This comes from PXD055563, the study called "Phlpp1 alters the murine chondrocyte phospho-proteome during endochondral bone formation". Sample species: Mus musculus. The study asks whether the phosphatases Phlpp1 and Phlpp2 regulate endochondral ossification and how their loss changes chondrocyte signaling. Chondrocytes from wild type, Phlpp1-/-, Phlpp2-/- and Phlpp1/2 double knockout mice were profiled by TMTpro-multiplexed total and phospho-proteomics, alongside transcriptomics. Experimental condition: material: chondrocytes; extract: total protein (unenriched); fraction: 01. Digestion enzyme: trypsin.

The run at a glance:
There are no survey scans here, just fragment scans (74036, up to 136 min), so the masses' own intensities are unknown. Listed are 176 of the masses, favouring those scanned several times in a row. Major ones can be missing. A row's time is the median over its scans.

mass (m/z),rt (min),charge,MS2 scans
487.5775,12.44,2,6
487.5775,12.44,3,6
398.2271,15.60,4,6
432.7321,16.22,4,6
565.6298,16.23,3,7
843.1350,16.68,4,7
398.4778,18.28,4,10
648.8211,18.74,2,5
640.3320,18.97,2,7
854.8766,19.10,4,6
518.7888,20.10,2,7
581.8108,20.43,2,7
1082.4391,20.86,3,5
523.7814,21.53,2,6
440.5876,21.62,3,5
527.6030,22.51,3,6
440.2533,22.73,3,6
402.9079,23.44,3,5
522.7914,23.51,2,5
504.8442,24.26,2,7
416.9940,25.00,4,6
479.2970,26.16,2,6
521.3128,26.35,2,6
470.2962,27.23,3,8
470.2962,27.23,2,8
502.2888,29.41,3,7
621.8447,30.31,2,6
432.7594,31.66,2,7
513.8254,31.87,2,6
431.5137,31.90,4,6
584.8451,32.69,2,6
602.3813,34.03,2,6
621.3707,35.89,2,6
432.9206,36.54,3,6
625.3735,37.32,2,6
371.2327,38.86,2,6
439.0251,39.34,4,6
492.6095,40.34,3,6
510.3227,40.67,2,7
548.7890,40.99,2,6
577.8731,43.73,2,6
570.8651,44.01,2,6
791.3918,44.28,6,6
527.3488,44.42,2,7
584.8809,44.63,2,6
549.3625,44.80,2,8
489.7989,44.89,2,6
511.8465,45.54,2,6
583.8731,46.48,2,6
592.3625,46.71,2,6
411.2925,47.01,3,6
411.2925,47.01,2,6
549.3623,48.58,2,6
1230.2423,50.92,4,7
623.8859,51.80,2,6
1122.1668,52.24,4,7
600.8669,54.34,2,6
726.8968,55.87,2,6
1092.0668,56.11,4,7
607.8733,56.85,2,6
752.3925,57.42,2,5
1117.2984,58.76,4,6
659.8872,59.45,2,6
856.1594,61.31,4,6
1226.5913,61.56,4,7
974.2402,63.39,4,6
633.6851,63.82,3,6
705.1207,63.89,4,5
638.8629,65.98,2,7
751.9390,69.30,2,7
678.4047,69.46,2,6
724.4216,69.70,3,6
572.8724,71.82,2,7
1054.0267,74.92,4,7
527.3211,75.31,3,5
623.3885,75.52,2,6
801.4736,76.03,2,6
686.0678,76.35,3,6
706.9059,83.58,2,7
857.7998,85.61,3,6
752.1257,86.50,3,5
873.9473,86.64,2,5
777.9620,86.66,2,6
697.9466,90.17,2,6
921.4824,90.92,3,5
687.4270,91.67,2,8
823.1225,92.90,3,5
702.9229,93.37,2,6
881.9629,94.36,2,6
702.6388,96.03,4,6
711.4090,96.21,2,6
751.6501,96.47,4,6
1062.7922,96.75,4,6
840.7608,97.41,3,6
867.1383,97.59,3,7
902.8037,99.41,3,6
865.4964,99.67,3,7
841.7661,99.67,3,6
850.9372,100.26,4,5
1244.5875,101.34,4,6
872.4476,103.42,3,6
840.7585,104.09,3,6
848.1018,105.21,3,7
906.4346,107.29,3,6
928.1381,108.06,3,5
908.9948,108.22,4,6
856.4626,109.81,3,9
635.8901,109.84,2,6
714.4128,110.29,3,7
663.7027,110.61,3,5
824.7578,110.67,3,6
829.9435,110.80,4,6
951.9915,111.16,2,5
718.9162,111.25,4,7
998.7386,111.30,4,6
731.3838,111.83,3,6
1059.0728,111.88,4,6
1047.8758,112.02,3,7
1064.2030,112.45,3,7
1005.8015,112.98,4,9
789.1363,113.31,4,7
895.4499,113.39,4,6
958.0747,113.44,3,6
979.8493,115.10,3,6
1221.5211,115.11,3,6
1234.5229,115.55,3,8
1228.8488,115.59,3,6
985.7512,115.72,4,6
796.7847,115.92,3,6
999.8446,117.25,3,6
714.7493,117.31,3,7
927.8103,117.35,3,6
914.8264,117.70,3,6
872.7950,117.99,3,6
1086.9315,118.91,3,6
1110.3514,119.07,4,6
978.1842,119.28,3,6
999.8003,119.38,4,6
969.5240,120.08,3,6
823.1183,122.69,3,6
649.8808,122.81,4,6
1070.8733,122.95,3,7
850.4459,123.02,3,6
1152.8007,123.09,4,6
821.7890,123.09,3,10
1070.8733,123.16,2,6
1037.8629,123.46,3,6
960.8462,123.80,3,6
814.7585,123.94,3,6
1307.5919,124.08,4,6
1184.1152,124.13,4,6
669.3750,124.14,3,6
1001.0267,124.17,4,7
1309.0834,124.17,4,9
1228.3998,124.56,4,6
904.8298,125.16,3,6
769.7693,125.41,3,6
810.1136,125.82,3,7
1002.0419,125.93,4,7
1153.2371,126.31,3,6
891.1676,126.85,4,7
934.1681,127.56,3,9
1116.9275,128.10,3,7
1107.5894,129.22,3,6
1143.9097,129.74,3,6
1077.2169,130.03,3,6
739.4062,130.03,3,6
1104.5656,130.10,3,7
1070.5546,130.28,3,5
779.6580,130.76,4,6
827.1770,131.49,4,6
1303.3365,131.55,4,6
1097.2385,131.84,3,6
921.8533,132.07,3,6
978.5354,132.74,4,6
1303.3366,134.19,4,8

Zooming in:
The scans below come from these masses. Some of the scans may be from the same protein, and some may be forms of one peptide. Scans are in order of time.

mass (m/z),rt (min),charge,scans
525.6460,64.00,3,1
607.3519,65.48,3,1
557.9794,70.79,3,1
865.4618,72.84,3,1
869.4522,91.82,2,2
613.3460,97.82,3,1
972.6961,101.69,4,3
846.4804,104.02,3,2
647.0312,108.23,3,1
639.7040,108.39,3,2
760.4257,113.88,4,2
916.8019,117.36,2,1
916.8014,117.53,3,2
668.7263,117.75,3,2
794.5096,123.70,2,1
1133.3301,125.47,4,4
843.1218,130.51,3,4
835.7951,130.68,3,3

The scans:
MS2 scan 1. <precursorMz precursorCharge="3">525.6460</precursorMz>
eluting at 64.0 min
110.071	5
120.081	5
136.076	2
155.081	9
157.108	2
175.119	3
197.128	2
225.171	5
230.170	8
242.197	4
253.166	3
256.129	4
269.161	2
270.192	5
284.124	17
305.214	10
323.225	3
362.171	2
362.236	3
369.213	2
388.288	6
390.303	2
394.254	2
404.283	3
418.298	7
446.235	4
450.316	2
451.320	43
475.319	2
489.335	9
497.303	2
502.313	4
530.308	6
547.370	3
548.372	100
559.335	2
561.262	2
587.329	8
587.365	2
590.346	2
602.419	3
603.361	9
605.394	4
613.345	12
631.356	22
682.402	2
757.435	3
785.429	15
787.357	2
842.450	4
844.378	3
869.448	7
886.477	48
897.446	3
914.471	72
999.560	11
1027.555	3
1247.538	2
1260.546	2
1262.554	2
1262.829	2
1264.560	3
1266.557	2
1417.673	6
Ions assigned: 136.076 = imm Y; 155.081 = internal-PG; 175.119 = b3-H2O^2+; 242.197 = a2; 253.166 = b2-NH3; 256.129 = internal-TPG; 270.192 = b2; 284.124 = internal-PGE; 305.214 = cleaved tag; 362.171 = internal-PYT; 451.320 = y1; 502.313 = a4; 530.308 = b4; 548.372 = y2; 603.361 = a5; 613.345 = b5-H2O; 631.356 = b5; 757.435 = a7; 785.429 = b7; 886.477 = a8; 897.446 = b8-NH3; 914.471 = b8; 999.560 = a9; 1027.555 = b9
ID: RIPYTPGEIPK(tmtpro)
Match confidence: 99%
Alternatives: nothing close
From: UDP-glucose 6-dehydrogenase (Ugdh, O70475)

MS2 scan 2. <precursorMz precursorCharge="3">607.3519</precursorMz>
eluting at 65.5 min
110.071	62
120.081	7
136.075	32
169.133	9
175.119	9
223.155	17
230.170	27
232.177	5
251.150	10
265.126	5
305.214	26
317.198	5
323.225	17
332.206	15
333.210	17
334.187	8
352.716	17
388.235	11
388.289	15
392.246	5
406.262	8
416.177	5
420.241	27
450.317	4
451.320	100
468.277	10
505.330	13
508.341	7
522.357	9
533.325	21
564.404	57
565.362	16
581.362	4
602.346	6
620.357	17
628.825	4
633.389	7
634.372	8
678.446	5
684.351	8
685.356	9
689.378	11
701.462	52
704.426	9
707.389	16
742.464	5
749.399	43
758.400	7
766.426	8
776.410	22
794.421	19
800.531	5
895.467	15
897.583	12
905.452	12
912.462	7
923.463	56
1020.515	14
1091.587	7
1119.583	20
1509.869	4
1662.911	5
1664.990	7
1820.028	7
Ions assigned: 110.071 = imm H; 223.155 = internal-HI-CO; 251.150 = internal-HI; 305.214 = cleaved tag; 334.187 = internal-PVH; 392.246 = a1; 420.241 = b1; 451.320 = y1; 505.330 = a2; 533.325 = b2; 564.404 = y2; 602.346 = b3-H2O; 620.357 = b3; 628.825 = b9^2+; 689.378 = b4-H2O; 701.462 = y3; 707.389 = b4; 766.426 = a5; 776.410 = b5-H2O; 794.421 = b5; 800.531 = y4; 895.467 = a6; 897.583 = y5; 905.452 = b6-H2O; 923.463 = b6; 1020.515 = b7; 1091.587 = a8; 1119.583 = b8; 1820.028 = precursor
ID: (tmtpro)-DLSSSEPVHIK(tmtpro)
Match confidence: 99%
Alternatives: nothing close
From: Nucleolar complex protein 3 homolog (Noc3l, Q8VI84)

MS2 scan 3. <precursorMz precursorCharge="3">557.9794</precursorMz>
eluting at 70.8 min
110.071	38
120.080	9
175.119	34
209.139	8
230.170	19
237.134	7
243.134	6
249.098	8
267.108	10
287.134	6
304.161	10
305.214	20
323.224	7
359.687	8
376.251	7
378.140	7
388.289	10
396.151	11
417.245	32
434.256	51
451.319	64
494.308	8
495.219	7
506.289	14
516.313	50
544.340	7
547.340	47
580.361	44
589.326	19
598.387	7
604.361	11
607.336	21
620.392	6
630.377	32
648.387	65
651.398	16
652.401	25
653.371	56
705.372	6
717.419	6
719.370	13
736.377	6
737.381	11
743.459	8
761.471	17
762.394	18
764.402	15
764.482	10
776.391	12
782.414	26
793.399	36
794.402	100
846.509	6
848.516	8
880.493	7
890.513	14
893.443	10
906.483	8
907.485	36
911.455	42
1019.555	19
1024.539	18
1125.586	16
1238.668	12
Ions assigned: 110.071 = imm H; 175.119 = y1; 209.139 = internal-HV-CO; 237.134 = internal-HV; 243.134 = internal-IE; 249.098 = internal-EH-H2O; 267.108 = internal-EH; 287.134 = y2-NH3; 304.161 = y2; 305.214 = cleaved tag; 378.140 = internal-EEH-H2O; 396.151 = internal-EEH; 417.245 = y3; 434.256 = b1; 495.219 = internal-EEHV; 516.313 = y4; 547.340 = b2; 620.392 = a3; 630.377 = b3-H2O; 648.387 = b3; 653.371 = y5; 743.459 = b4-H2O; 761.471 = b4; 764.402 = y6-H2O; 782.414 = y6; 890.513 = b5; 893.443 = y7-H2O; 911.455 = y7; 1019.555 = b6; 1024.539 = y8; 1125.586 = y9; 1238.668 = y10
ID: (tmtpro)-ELTIEEHVIER
Match confidence: 99%
Alternatives: nothing close
From: Nucleolar complex protein 3 homolog (Noc3l, Q8VI84)
Probable co-eluting peptide: (tmtpro)-SGGTEGLLAEK(tmtpro) (3+), giving 451.319 = y1; 506.289 = b3; 580.361 = y2; 607.336 = b4; 651.398 = y3; 736.377 = b5; 764.482 = y4; 793.399 = b6; 906.483 = b7

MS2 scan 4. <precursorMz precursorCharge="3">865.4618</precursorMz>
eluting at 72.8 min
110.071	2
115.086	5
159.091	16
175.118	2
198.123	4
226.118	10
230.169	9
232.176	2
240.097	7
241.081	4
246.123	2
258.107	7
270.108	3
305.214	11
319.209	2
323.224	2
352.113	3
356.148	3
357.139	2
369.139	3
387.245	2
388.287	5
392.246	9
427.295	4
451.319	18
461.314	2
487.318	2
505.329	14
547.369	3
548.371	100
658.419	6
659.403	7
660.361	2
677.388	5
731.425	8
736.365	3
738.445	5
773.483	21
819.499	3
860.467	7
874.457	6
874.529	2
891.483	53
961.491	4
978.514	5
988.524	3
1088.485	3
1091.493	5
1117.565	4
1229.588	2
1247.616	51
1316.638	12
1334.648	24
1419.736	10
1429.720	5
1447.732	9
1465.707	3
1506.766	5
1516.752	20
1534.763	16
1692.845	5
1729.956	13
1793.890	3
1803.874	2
Ions assigned: 159.091 = imm W; 198.123 = internal-PQ-CO; 226.118 = internal-PQ; 270.108 = internal-PGD; 305.214 = cleaved tag; 357.139 = internal-DSPG; 387.245 = y4^2+; 451.319 = y1; 461.314 = b1; 548.371 = y2; 658.419 = y3-H2O; 659.403 = y3-NH3; 660.361 = b3-NH3; 677.388 = b3; 773.483 = y4; 874.457 = b5-NH3; 874.529 = y5; 891.483 = b5; 961.491 = b6-NH3; 978.514 = b6; 1247.616 = b9; 1316.638 = b10-H2O; 1334.648 = b10; 1419.736 = a11; 1429.720 = b11-H2O; 1447.732 = b11; 1506.766 = a12; 1516.752 = b12-H2O; 1534.763 = b12; 1803.874 = b14-H2O
ID: (tmtpro)-RSEVDSPGDSLSWTPQPK(tmtpro)
Match confidence: 99%
Alternatives: nothing close
From: Uncharacterized protein KIAA1671 (Kiaa1671, Q8BRV5)

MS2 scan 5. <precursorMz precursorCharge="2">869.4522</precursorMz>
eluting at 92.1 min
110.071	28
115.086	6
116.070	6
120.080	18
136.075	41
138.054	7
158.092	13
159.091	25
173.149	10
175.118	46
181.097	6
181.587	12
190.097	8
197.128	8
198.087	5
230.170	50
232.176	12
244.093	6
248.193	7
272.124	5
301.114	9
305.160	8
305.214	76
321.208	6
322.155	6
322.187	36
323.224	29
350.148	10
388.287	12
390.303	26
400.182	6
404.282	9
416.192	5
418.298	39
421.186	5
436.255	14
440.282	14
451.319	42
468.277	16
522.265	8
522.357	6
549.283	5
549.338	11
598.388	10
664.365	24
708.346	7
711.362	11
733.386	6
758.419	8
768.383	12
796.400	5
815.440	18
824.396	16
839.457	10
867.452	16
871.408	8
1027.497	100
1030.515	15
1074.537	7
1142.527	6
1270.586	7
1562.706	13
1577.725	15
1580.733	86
Ions assigned: 120.080 = imm F; 305.214 = cleaved tag; 390.303 = a1; 418.298 = b1; 451.319 = y1; 549.338 = b2; 598.388 = y2; 664.365 = b3; 758.419 = y3; 796.400 = a4; 815.440 = y4; 824.396 = b4; 1074.537 = y6
ID: (tmtpro)-IMDC(cam)VGC(cam)FK(tmtpro)
Match confidence: 99%
Alternatives: nothing close
From: ERO1-like protein alpha (Ero1a, Q8R180)

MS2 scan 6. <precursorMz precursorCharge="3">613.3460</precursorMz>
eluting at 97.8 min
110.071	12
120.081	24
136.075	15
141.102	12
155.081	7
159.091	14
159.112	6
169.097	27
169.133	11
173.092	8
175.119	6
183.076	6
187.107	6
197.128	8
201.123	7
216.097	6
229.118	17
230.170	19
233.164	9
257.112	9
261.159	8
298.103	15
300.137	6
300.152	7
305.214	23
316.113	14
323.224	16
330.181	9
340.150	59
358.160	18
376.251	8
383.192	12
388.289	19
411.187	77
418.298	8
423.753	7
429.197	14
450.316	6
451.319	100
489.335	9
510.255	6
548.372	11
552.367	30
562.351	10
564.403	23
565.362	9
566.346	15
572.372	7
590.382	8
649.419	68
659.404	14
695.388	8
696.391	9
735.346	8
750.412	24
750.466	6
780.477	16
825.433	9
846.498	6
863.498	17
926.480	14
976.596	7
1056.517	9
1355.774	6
Ions assigned: 120.081 = imm F; 173.092 = a2; 183.076 = b2-H2O; 298.103 = b3-H2O; 305.214 = cleaved tag; 316.113 = b3; 411.187 = b4-H2O; 423.753 = y5-H2O^2+; 429.197 = b4; 451.319 = y1; 510.255 = b5-H2O; 552.367 = y2; 649.419 = y3; 750.466 = y4; 846.498 = y5-H2O
ID: EADLVFISVNTPTK(tmtpro)
Match confidence: 90%
Alternatives: nothing close
From: UDP-glucose 6-dehydrogenase (Ugdh, O70475)

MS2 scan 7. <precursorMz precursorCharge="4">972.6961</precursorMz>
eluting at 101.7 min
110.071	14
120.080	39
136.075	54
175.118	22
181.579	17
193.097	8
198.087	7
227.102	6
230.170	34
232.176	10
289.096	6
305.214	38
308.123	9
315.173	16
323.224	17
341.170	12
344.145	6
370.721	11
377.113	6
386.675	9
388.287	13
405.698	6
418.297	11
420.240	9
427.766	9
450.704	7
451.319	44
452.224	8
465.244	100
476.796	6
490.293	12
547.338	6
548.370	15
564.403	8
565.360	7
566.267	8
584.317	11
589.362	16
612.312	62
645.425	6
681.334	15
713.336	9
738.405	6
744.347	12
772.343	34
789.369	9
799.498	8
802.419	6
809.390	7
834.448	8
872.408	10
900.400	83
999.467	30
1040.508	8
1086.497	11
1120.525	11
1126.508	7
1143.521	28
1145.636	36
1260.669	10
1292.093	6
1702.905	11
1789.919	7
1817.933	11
Ions assigned: 120.080 = imm F; 136.075 = imm Y; 175.118 = y1; 289.096 = internal-C(cam)Q; 305.214 = cleaved tag; 308.123 = internal-SGY; 344.145 = internal-LDD; 377.113 = internal-DC(cam)T; 452.224 = y3; 465.244 = b1; 566.267 = y4; 584.317 = a2; 612.312 = b2; 713.336 = y5; 744.347 = a3; 772.343 = b3; 802.419 = y10^2+; 872.408 = a4; 900.400 = b4; 999.467 = b5; 1086.497 = b6; 1143.521 = b7; 1145.636 = y6; 1260.669 = y7; 1702.905 = y11; 1817.933 = y12
ID: (tmtpro)-C(cam)FC(cam)QVSGYLDDC(cam)TC(cam)DVETIDK(tmtpro)FNNYR
Match confidence: 99%
Alternatives: nothing close
From: ERO1-like protein alpha (Ero1a, Q8R180)

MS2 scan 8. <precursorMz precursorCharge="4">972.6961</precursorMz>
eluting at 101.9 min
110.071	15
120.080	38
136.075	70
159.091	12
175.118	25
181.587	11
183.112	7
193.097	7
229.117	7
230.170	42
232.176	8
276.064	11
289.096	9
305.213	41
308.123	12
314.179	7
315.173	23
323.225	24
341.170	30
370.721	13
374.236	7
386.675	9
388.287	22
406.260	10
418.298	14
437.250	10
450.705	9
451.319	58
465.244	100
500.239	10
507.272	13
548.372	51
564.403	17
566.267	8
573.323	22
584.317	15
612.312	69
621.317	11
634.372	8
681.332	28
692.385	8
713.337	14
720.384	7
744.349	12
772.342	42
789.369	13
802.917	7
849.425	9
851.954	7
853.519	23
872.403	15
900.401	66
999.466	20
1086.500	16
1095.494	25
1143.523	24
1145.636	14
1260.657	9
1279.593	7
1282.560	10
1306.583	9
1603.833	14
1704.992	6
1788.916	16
The same precursor as scan 7 and at about the same time. Shared peaks include that scan's b5, b6, b7, y1, y4, y5, y6 and y7.
Ions assigned: 120.080 = imm F; 136.075 = imm Y; 175.118 = y1; 229.117 = internal-LD; 276.064 = internal-DC(cam); 289.096 = internal-C(cam)Q; 305.213 = cleaved tag; 308.123 = internal-SGY; 437.250 = a1; 465.244 = b1; 566.267 = y4; 573.323 = y6^2+; 584.317 = a2; 612.312 = b2; 713.337 = y5; 744.349 = a3; 772.342 = b3; 851.954 = y11^2+; 872.403 = a4; 900.401 = b4; 999.466 = b5; 1086.500 = b6; 1143.523 = b7; 1145.636 = y6; 1260.657 = y7; 1306.583 = b8; 1603.833 = y10
ID: (tmtpro)-C(cam)FC(cam)QVSGYLDDC(cam)TC(cam)DVETIDK(tmtpro)FNNYR
Match confidence: 99%
Alternatives: nothing close
From: ERO1-like protein alpha (Ero1a, Q8R180)

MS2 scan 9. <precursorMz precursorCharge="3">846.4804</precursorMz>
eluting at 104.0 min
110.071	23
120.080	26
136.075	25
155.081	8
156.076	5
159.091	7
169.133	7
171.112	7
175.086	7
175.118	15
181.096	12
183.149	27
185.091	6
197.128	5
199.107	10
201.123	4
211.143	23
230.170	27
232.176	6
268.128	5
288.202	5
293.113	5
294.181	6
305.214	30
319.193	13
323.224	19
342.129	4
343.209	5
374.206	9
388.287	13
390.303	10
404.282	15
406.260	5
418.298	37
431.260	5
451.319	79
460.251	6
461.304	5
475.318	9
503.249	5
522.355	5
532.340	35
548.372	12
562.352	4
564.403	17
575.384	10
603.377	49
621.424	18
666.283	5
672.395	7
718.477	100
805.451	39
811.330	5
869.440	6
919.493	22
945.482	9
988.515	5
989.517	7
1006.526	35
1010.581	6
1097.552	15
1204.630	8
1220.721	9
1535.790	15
Ions assigned: 136.075 = imm Y; 155.081 = internal-PG; 159.091 = imm W; 171.112 = internal-GL; 181.096 = internal-PT-H2O; 183.149 = internal-LP-CO; 185.091 = internal-SP; 199.107 = internal-PT; 211.143 = internal-LP; 293.113 = internal-YE; 305.214 = cleaved tag; 374.206 = internal-PIY; 390.303 = a1; 418.298 = b1; 451.319 = y1; 503.249 = internal-PIYE; 532.340 = b2; 564.403 = y2; 575.384 = a3; 603.377 = b3; 621.424 = y3; 718.477 = y4; 805.451 = b4; 919.493 = b5; 988.515 = b6-H2O; 1006.526 = b6; 1010.581 = y6; 1204.630 = b8; 1220.721 = y8
ID: (tmtpro)-INAW(ox)NSPTLPIYEPGLK(tmtpro)
Match confidence: 90%
Alternatives: nothing close
From: UDP-glucose 6-dehydrogenase (Ugdh, O70475)

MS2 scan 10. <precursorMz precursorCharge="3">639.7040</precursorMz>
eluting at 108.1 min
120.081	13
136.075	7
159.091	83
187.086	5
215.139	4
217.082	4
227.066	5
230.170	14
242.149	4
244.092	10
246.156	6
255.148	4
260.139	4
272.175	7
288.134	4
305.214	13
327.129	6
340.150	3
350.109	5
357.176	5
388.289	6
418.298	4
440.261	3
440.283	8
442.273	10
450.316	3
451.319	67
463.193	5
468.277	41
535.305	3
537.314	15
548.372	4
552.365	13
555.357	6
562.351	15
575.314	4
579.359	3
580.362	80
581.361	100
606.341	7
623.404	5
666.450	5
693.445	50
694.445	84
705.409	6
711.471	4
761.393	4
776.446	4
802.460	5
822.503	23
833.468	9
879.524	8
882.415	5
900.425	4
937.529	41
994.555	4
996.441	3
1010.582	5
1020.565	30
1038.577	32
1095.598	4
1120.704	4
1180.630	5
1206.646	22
Ions assigned: 136.075 = imm Y; 159.091 = imm W; 217.082 = internal-DT; 242.149 = internal-LQ; 244.092 = internal-QD; 260.139 = internal-TW-CO; 288.134 = internal-TW; 305.214 = cleaved tag; 357.176 = internal-LQD; 440.261 = y4^2+; 440.283 = a1; 451.319 = y1; 468.277 = b1; 562.351 = y2-H2O; 580.362 = y2; 581.361 = b2; 666.450 = a3; 693.445 = y3; 694.445 = b3; 822.503 = b4; 879.524 = y4; 937.529 = b5; 1010.582 = a6; 1020.565 = b6-H2O; 1038.577 = b6; 1095.598 = y6; 1206.646 = b7-H2O
ID: (tmtpro)-YLLQDTWLEK(tmtpro)
Match confidence: 99%
Alternatives: nothing close
From: ERO1-like protein alpha (Ero1a, Q8R180)

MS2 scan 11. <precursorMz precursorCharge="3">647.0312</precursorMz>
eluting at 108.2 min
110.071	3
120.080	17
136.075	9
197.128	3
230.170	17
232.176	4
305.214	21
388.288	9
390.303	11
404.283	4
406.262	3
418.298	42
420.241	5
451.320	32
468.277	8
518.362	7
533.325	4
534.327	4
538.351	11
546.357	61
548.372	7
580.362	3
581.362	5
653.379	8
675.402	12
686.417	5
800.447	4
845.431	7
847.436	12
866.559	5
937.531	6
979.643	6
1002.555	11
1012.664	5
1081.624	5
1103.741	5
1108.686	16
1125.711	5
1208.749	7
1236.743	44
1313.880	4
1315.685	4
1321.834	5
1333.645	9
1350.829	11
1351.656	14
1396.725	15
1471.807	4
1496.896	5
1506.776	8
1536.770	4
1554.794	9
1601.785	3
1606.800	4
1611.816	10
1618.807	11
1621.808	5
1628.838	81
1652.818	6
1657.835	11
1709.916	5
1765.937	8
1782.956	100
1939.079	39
Ions assigned: -
ID: unknown

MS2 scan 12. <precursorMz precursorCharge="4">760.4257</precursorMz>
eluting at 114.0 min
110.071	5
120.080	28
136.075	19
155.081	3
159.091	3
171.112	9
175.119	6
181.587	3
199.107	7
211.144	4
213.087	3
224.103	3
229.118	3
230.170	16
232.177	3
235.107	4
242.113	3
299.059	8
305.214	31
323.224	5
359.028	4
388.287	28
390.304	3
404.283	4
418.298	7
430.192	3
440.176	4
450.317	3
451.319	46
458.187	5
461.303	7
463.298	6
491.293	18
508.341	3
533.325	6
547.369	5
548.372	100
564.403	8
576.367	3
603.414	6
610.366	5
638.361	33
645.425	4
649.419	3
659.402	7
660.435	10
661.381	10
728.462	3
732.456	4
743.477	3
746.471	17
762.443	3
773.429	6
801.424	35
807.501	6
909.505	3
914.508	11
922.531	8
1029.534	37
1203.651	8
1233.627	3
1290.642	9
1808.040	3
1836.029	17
Ions assigned: 120.080 = imm F; 136.075 = imm Y; 159.091 = imm W; 171.112 = internal-GL; 199.107 = internal-PT; 224.103 = internal-PSG-H2O; 229.118 = internal-ID; 242.113 = internal-PSG; 305.214 = cleaved tag; 451.319 = y1; 458.187 = internal-PSGSE; 463.298 = a1; 491.293 = b1; 548.372 = y2; 603.414 = internal-GLK(tmtpro); 610.366 = a2; 638.361 = b2; 649.419 = y3; 660.435 = internal-GGLK(tmtpro); 728.462 = y4-H2O; 746.471 = y4; 773.429 = a3; 801.424 = b3; 914.508 = b4; 1029.534 = b5; 1203.651 = y9; 1233.627 = b7; 1290.642 = b8; 1808.040 = a10; 1836.029 = b10
ID: (tmtpro)-WFYIDFGGLK(tmtpro)PSGSEPTPK(tmtpro)
Match confidence: 99%
Alternatives: nothing close
From: Electrogenic aspartate/glutamate antiporter SLC25A12, mitochondrial (Slc25a12, Q8BH59)

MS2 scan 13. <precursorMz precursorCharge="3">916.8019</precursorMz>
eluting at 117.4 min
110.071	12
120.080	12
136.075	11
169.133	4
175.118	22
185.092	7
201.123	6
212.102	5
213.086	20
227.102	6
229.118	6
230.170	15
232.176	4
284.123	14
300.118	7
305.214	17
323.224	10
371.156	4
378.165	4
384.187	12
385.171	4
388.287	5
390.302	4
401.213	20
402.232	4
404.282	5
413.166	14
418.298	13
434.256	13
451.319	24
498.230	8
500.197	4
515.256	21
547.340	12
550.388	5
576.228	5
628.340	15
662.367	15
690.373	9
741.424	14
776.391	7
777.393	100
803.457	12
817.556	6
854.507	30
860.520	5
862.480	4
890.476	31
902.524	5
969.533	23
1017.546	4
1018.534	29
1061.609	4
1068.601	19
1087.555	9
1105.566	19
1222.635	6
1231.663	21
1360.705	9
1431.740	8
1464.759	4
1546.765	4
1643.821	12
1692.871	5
Ions assigned: 136.075 = imm Y; 175.118 = y1; 185.092 = internal-SP; 201.123 = internal-ID-CO; 212.102 = internal-NP; 213.086 = internal-PD; 227.102 = internal-PE; 229.118 = internal-ID; 284.123 = internal-PDA; 300.118 = internal-SPD; 305.214 = cleaved tag; 371.156 = internal-SPDA; 378.165 = internal-YVD; 384.187 = y3-NH3; 401.213 = y3; 413.166 = internal-PDAE; 434.256 = b1; 498.230 = y4-NH3; 515.256 = y4; 547.340 = b2; 576.228 = internal-PDAEY; 628.340 = y5; 662.367 = b3; 741.424 = y6; 777.393 = b4; 854.507 = y7; 862.480 = a5; 890.476 = b5; 969.533 = y8; 1018.534 = b6; 1068.601 = y9; 1087.555 = b7-H2O; 1105.566 = b7; 1231.663 = y10; 1360.705 = y11; 1431.740 = y12; 1546.765 = y13; 1643.821 = y14
ID: (tmtpro)-EIDDIQSPDAEYVDLLLNPER
Match confidence: 99%
Alternatives: nothing close
From: ERO1-like protein alpha (Ero1a, Q8R180)

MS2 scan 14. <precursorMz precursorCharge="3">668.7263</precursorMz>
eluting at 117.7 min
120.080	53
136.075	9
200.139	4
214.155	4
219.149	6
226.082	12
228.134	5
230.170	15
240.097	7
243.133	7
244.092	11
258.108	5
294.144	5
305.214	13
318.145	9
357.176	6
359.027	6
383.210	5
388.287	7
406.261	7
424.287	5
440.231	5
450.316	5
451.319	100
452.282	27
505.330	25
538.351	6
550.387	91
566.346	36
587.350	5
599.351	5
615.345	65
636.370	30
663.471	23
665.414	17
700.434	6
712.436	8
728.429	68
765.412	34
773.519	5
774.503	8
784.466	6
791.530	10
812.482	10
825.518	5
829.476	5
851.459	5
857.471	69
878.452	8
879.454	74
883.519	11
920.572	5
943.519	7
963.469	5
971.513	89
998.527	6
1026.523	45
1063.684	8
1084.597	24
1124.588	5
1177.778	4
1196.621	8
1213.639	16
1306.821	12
Ions assigned: 120.080 = imm F; 136.075 = imm Y; 200.139 = internal-NL-CO; 226.082 = internal-EN-H2O; 228.134 = internal-NL; 240.097 = internal-EQ-H2O; 243.133 = internal-LE; 244.092 = internal-EN; 258.108 = internal-EQ; 305.214 = cleaved tag; 357.176 = internal-LEN; 424.287 = a1; 451.319 = y1; 452.282 = b1; 550.387 = y2; 587.350 = a2; 615.345 = b2; 663.471 = y3; 700.434 = a3; 728.429 = b3; 773.519 = y4-H2O; 774.503 = y4-NH3; 791.530 = y4; 829.476 = a4; 857.471 = b4; 920.572 = y5; 943.519 = a5; 971.513 = b5; 1084.597 = b6; 1196.621 = b7-NH3; 1213.639 = b7
ID: (tmtpro)-FYLENLEQIVK(tmtpro)
Match confidence: 99%
Alternatives: nothing close
From: Nucleolar complex protein 3 homolog (Noc3l, Q8VI84)

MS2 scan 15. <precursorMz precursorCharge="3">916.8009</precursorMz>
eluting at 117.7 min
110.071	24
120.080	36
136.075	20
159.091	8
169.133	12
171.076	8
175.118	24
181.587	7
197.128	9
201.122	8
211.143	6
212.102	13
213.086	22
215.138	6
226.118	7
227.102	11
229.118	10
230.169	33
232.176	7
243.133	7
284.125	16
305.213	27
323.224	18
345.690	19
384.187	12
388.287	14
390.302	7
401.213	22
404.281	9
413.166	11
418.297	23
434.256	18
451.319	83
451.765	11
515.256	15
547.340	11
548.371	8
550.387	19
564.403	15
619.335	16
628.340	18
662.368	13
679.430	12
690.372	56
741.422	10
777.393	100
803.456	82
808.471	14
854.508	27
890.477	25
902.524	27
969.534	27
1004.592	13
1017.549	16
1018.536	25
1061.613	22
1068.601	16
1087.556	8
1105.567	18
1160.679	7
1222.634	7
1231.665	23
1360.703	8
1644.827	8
The same precursor as scan 13 and at about the same time. Shared peaks include scan 13's y4, y5, y6, y7, y8, y9, y10 and y11.
Ions assigned: 136.075 = imm Y; 175.118 = y1; 284.125 = internal-PDA; 305.213 = cleaved tag; 384.187 = y3-NH3; 401.213 = y3; 413.166 = internal-PDAE; 434.256 = b1; 515.256 = y4; 547.340 = b2; 628.340 = y5; 662.368 = b3; 741.422 = y6; 777.393 = b4; 854.508 = y7; 890.477 = b5; 969.534 = y8; 1018.536 = b6; 1068.601 = y9; 1087.556 = b7-H2O; 1105.567 = b7; 1231.665 = y10; 1360.703 = y11
ID: (tmtpro)-EIDDIQSPDAEYVDLLLNPER
Match confidence: 99%
Alternatives: nothing close
From: ERO1-like protein alpha (Ero1a, Q8R180)

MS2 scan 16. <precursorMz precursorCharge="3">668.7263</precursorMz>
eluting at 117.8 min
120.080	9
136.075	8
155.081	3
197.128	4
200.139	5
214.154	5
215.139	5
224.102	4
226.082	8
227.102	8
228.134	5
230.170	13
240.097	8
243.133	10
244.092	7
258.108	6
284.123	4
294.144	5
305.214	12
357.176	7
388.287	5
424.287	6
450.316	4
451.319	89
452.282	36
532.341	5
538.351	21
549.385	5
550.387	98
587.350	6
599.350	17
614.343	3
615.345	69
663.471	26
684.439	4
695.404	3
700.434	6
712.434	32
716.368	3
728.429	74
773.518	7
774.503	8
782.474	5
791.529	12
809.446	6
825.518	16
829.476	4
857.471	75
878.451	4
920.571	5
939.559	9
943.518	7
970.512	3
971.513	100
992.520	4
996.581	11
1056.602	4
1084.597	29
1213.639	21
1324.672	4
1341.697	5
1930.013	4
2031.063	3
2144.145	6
Same precursor as scan 14 and at about the same time. Shared peaks include that scan's b5, b6, b7, y1, y2, y3, y4 and y5.
Ions assigned: 120.080 = imm F; 136.075 = imm Y; 200.139 = internal-NL-CO; 215.139 = internal-LE-CO; 226.082 = internal-EN-H2O; 228.134 = internal-NL; 240.097 = internal-EQ-H2O; 243.133 = internal-LE; 244.092 = internal-EN; 258.108 = internal-EQ; 305.214 = cleaved tag; 357.176 = internal-LEN; 424.287 = a1; 451.319 = y1; 452.282 = b1; 550.387 = y2; 587.350 = a2; 615.345 = b2; 663.471 = y3; 700.434 = a3; 728.429 = b3; 773.518 = y4-H2O; 774.503 = y4-NH3; 791.529 = y4; 829.476 = a4; 857.471 = b4; 920.571 = y5; 943.518 = a5; 971.513 = b5; 1056.602 = a6; 1084.597 = b6; 1213.639 = b7; 1324.672 = b8-NH3; 1341.697 = b8
ID: (tmtpro)-FYLENLEQIVK(tmtpro)
Match confidence: 99%
Alternatives: nothing close
From: Nucleolar complex protein 3 homolog (Noc3l, Q8VI84)

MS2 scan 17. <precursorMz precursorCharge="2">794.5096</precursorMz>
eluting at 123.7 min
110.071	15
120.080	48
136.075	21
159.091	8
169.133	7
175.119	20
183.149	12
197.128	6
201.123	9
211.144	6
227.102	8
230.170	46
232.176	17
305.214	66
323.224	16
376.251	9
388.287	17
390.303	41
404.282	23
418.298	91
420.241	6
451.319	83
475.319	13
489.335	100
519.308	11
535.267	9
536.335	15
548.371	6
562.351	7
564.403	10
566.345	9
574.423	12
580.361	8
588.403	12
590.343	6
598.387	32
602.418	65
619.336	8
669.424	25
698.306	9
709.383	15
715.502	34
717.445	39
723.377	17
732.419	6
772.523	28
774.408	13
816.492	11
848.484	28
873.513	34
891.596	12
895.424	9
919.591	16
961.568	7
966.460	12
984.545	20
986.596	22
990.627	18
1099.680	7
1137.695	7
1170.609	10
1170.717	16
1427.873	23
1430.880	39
Ions assigned: 120.080 = imm F; 305.214 = cleaved tag; 390.303 = a1; 418.298 = b1; 451.319 = y1; 489.335 = b2; 574.423 = a3; 598.387 = y2; 602.418 = b3; 669.424 = y3; 715.502 = b4; 772.523 = b5; 816.492 = y4; 873.513 = y5; 891.596 = a6; 919.591 = b6; 986.596 = y6; 990.627 = b7; 1099.680 = y7; 1137.695 = b8; 1170.717 = y8
ID: (tmtpro)-IAILGFAFK(tmtpro)
Match confidence: 99%
Alternatives: nothing close
From: UDP-glucose 6-dehydrogenase (Ugdh, O70475)

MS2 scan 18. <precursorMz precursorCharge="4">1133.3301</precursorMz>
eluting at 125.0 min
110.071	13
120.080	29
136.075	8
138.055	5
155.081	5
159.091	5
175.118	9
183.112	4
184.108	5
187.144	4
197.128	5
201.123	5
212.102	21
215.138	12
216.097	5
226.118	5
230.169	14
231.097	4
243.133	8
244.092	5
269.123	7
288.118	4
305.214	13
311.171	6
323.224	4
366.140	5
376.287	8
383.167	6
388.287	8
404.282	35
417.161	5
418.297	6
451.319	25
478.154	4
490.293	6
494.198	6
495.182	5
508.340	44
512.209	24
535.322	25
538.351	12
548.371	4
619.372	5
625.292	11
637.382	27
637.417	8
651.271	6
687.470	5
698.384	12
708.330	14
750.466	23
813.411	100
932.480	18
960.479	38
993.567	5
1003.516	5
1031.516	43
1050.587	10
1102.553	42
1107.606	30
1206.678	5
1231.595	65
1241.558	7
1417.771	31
Ions assigned: 120.080 = imm F; 136.075 = imm Y; 155.081 = internal-PG; 159.091 = imm W; 183.112 = internal-TV-H2O; 184.108 = internal-NP-CO; 187.144 = internal-LT-CO; 197.128 = internal-LT-H2O; 201.123 = internal-TV; 212.102 = internal-NP; 215.138 = internal-LT; 216.097 = internal-TN; 231.097 = internal-TE; 243.133 = internal-EL; 244.092 = internal-NE; 269.123 = internal-PGN; 288.118 = internal-TEG; 305.214 = cleaved tag; 311.171 = internal-PNV; 376.287 = a1; 383.167 = internal-PGNN; 404.282 = b1; 417.161 = internal-TEGE; 451.319 = y1; 508.340 = y2; 512.209 = internal-PGNNE; 535.322 = b2; 619.372 = y3-H2O; 625.292 = internal-PGNNEL; 637.382 = y3; 698.384 = b3; 750.466 = y4; 813.411 = b4; 932.480 = a5; 960.479 = b5; 993.567 = y6; 1003.516 = a6; 1031.516 = b6; 1050.587 = y7; 1102.553 = b7; 1107.606 = y8; 1206.678 = y9; 1231.595 = b8; 1417.771 = y11
ID: (tmtpro)-VMYDFAAEPGNNELTVTEGEIITVTNPNVGGGWLEGK(tmtpro)
Match confidence: 90%
Alternatives: nothing close
From: Sorting nexin-9 (Snx9, Q91VH2)

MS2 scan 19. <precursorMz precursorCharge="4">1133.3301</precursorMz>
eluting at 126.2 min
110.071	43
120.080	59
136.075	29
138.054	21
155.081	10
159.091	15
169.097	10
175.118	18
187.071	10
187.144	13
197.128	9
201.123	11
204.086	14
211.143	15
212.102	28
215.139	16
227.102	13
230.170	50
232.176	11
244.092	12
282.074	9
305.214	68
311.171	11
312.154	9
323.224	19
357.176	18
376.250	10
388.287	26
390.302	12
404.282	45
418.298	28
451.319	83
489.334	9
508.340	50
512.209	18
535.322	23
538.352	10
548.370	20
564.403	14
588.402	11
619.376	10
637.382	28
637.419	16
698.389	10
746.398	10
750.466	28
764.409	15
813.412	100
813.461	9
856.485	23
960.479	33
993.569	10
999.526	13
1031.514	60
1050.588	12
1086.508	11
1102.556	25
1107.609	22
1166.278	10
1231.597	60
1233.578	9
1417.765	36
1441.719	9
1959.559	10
Same precursor as scan 18. Recurring here: scan 18's y1, y2, y3, y4, y6, y7, y8 and y11.
Ions assigned: 120.080 = imm F; 136.075 = imm Y; 155.081 = internal-PG; 159.091 = imm W; 187.071 = internal-EG; 187.144 = internal-LT-CO; 197.128 = internal-LT-H2O; 201.123 = internal-TV; 212.102 = internal-NP; 215.139 = internal-LT; 227.102 = internal-EP; 244.092 = internal-NE; 305.214 = cleaved tag; 311.171 = internal-PNV; 357.176 = internal-NEL; 404.282 = b1; 451.319 = y1; 508.340 = y2; 512.209 = internal-PGNNE; 535.322 = b2; 619.376 = y3-H2O; 637.382 = y3; 698.389 = b3; 750.466 = y4; 813.412 = b4; 960.479 = b5; 993.569 = y6; 1031.514 = b6; 1050.588 = y7; 1102.556 = b7; 1107.609 = y8; 1231.597 = b8; 1417.765 = y11
ID: (tmtpro)-VMYDFAAEPGNNELTVTEGEIITVTNPNVGGGWLEGK(tmtpro)
Match confidence: 90%
Alternatives: nothing close
From: Sorting nexin-9 (Snx9, Q91VH2)

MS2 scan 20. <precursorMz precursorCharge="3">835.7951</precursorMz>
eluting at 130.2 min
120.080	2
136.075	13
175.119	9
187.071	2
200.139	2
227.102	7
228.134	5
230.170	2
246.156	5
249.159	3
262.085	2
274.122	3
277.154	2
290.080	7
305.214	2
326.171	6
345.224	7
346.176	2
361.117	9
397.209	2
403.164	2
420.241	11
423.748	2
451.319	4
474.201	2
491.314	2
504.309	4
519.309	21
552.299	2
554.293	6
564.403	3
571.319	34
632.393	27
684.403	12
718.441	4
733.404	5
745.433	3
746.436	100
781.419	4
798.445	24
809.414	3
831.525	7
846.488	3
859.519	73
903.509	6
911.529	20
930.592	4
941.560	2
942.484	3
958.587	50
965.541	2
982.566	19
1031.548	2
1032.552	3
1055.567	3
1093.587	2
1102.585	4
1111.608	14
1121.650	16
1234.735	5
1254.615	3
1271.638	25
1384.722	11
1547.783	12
Ions assigned: 136.075 = imm Y; 175.119 = y1; 200.139 = internal-LN-CO; 227.102 = internal-PE; 228.134 = internal-LN; 246.156 = y2; 262.085 = internal-C(cam)E-CO; 274.122 = internal-LC(cam); 277.154 = y5-H2O^2+; 290.080 = internal-C(cam)E; 305.214 = cleaved tag; 326.171 = internal-PEV; 345.224 = y3; 361.117 = internal-C(cam)EA; 397.209 = internal-PEVA; 403.164 = internal-LC(cam)E; 420.241 = b1; 474.201 = internal-LC(cam)EA; 491.314 = a2; 519.309 = b2; 554.293 = y5-NH3; 571.319 = y5; 632.393 = b3; 684.403 = y6; 718.441 = a4; 746.436 = b4; 781.419 = y7-NH3; 798.445 = y7; 831.525 = a5; 859.519 = b5; 911.529 = y8; 930.592 = a6; 941.560 = b6-NH3; 958.587 = b6; 965.541 = y9-NH3; 982.566 = y9; 1111.608 = y10; 1121.650 = b7; 1234.735 = b8; 1254.615 = y11-NH3; 1271.638 = y11; 1384.722 = y12; 1547.783 = y13
ID: (tmtpro)-DVLNLVYLC(cam)EALNLPEVAR
Match confidence: 99%
Alternatives: nothing close
From: UDP-glucose 6-dehydrogenase (Ugdh, O70475)

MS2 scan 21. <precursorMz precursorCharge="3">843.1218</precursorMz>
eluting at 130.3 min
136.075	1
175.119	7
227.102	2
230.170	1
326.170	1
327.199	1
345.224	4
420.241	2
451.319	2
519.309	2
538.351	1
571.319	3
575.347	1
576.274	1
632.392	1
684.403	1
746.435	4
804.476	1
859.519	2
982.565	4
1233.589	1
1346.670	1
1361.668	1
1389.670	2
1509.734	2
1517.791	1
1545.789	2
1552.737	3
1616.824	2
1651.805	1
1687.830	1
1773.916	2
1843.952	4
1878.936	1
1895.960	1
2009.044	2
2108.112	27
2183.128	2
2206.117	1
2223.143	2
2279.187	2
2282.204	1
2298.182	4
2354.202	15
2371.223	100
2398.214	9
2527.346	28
Against scan 20, this peptide measures about 21.98 Da heavier. The peaks in common include that scan's b3, b4, b5, y1, y3, y5, y6 and y9.
Ions assigned: 136.075 = imm Y; 175.119 = y1; 326.170 = internal-PEV; 327.199 = internal-VLN; 345.224 = y3; 420.241 = b1; 519.309 = b2; 571.319 = y5; 632.392 = b3; 684.403 = y6; 746.435 = b4; 859.519 = b5; 982.565 = y9; 1389.670 = y12-NH3; 1517.791 = a10; 1545.789 = b10; 1552.737 = y13-NH3; 1616.824 = b11; 1651.805 = y14-NH3; 1843.952 = b13; 1878.936 = y16-NH3; 1895.960 = y16; 2009.044 = y17; 2108.112 = y18; 2183.128 = b16; 2282.204 = b17; 2527.346 = precursor
ID: (tmtpro)-DVLNLVYLC(cam)EALNLPEVAR with a sodium ion in place of a proton (+21.982 Da) (unlocalised)
Match confidence: 90%
Alternatives: nothing close
From: UDP-glucose 6-dehydrogenase (Ugdh, O70475)

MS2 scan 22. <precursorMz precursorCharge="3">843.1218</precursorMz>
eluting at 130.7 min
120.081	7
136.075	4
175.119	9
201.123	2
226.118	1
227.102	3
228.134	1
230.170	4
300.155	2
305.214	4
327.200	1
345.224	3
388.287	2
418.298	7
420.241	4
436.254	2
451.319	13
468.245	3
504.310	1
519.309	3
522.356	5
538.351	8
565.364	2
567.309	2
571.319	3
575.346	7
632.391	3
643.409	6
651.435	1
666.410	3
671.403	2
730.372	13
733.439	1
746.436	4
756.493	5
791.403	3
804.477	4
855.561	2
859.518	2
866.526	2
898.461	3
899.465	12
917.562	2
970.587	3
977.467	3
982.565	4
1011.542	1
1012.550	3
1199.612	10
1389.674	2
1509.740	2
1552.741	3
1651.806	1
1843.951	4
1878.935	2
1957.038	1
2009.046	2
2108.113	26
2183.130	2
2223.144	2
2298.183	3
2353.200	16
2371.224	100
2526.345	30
The same precursor as scan 21 and at about the same time. Recurring here: that scan's b13, b16, y1, y3, y5, y9, y17 and y18.
Ions assigned: 136.075 = imm Y; 175.119 = y1; 300.155 = internal-EVA; 305.214 = cleaved tag; 327.200 = internal-VLN; 345.224 = y3; 420.241 = b1; 519.309 = b2; 571.319 = y5; 632.391 = b3; 746.436 = b4; 859.518 = b5; 982.565 = y9; 1389.674 = y12-NH3; 1552.741 = y13-NH3; 1651.806 = y14-NH3; 1843.951 = b13; 1878.935 = y16-NH3; 1957.038 = b14; 2009.046 = y17; 2108.113 = y18; 2183.130 = b16
ID: (tmtpro)-DVLNLVYLC(cam)EALNLPEVAR with a sodium ion in place of a proton (+21.982 Da) (unlocalised)
Match confidence: 90%
Alternatives: nothing close
From: UDP-glucose 6-dehydrogenase (Ugdh, O70475)

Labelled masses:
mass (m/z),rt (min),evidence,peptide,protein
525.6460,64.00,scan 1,RIPYTPGEIPK(tmtpro),Ugdh
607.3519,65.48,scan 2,(tmtpro)-DLSSSEPVHIK(tmtpro),Noc3l
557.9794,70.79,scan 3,(tmtpro)-ELTIEEHVIER,Noc3l
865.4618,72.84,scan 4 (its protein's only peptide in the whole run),(tmtpro)-RSEVDSPGDSLSWTPQPK(tmtpro),Kiaa1671 (rests on one peptide)
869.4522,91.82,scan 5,(tmtpro)-IMDC(cam)VGC(cam)FK(tmtpro),Ero1a
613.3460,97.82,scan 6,EADLVFISVNTPTK(tmtpro),Ugdh
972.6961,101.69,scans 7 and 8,(tmtpro)-C(cam)FC(cam)QVSGYLDDC(cam)TC(cam)DVETIDK(tmtpro)FNNYR,Ero1a
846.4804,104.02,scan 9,(tmtpro)-INAW(ox)NSPTLPIYEPGLK(tmtpro),Ugdh
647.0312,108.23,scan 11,not assigned,-
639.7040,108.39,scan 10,(tmtpro)-YLLQDTWLEK(tmtpro),Ero1a
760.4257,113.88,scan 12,(tmtpro)-WFYIDFGGLK(tmtpro)PSGSEPTPK(tmtpro),Slc25a12
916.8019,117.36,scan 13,(tmtpro)-EIDDIQSPDAEYVDLLLNPER,Ero1a
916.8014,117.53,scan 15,(tmtpro)-EIDDIQSPDAEYVDLLLNPER,Ero1a
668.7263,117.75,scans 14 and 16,(tmtpro)-FYLENLEQIVK(tmtpro),Noc3l
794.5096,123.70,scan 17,(tmtpro)-IAILGFAFK(tmtpro),Ugdh
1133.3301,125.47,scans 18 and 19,(tmtpro)-VMYDFAAEPGNNELTVTEGEIITVTNPNVGGGWLEGK(tmtpro),Snx9
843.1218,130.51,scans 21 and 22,"(tmtpro)-DVLNLVYLC(cam)EALNLPEVAR, carrying a sodium ion in place of a proton (+21.982 Da) at an undetermined site",Ugdh
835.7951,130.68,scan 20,(tmtpro)-DVLNLVYLC(cam)EALNLPEVAR,Ugdh

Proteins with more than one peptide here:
- Scans 1, 6, 9, 17, 20, 21 and 22: 5 peptides of UDP-glucose 6-dehydrogenase (Ugdh, O70475). These scans cover residues 42-58, 81-94, 280-298, 331-339 and 470-480 of its 493 residues.
- Scans 2, 3, 14 and 16: 3 peptides of Nucleolar complex protein 3 homolog (Noc3l, Q8VI84). These scans cover residues 113-123, 196-206 and 306-316 of its 807 residues.
- Scans 5, 7, 8, 10, 13 and 15: 4 peptides of ERO1-like protein alpha (Ero1a, Q8R180). These scans cover residues 35-60, 166-186, 262-271 and 384-392 of its 464 residues.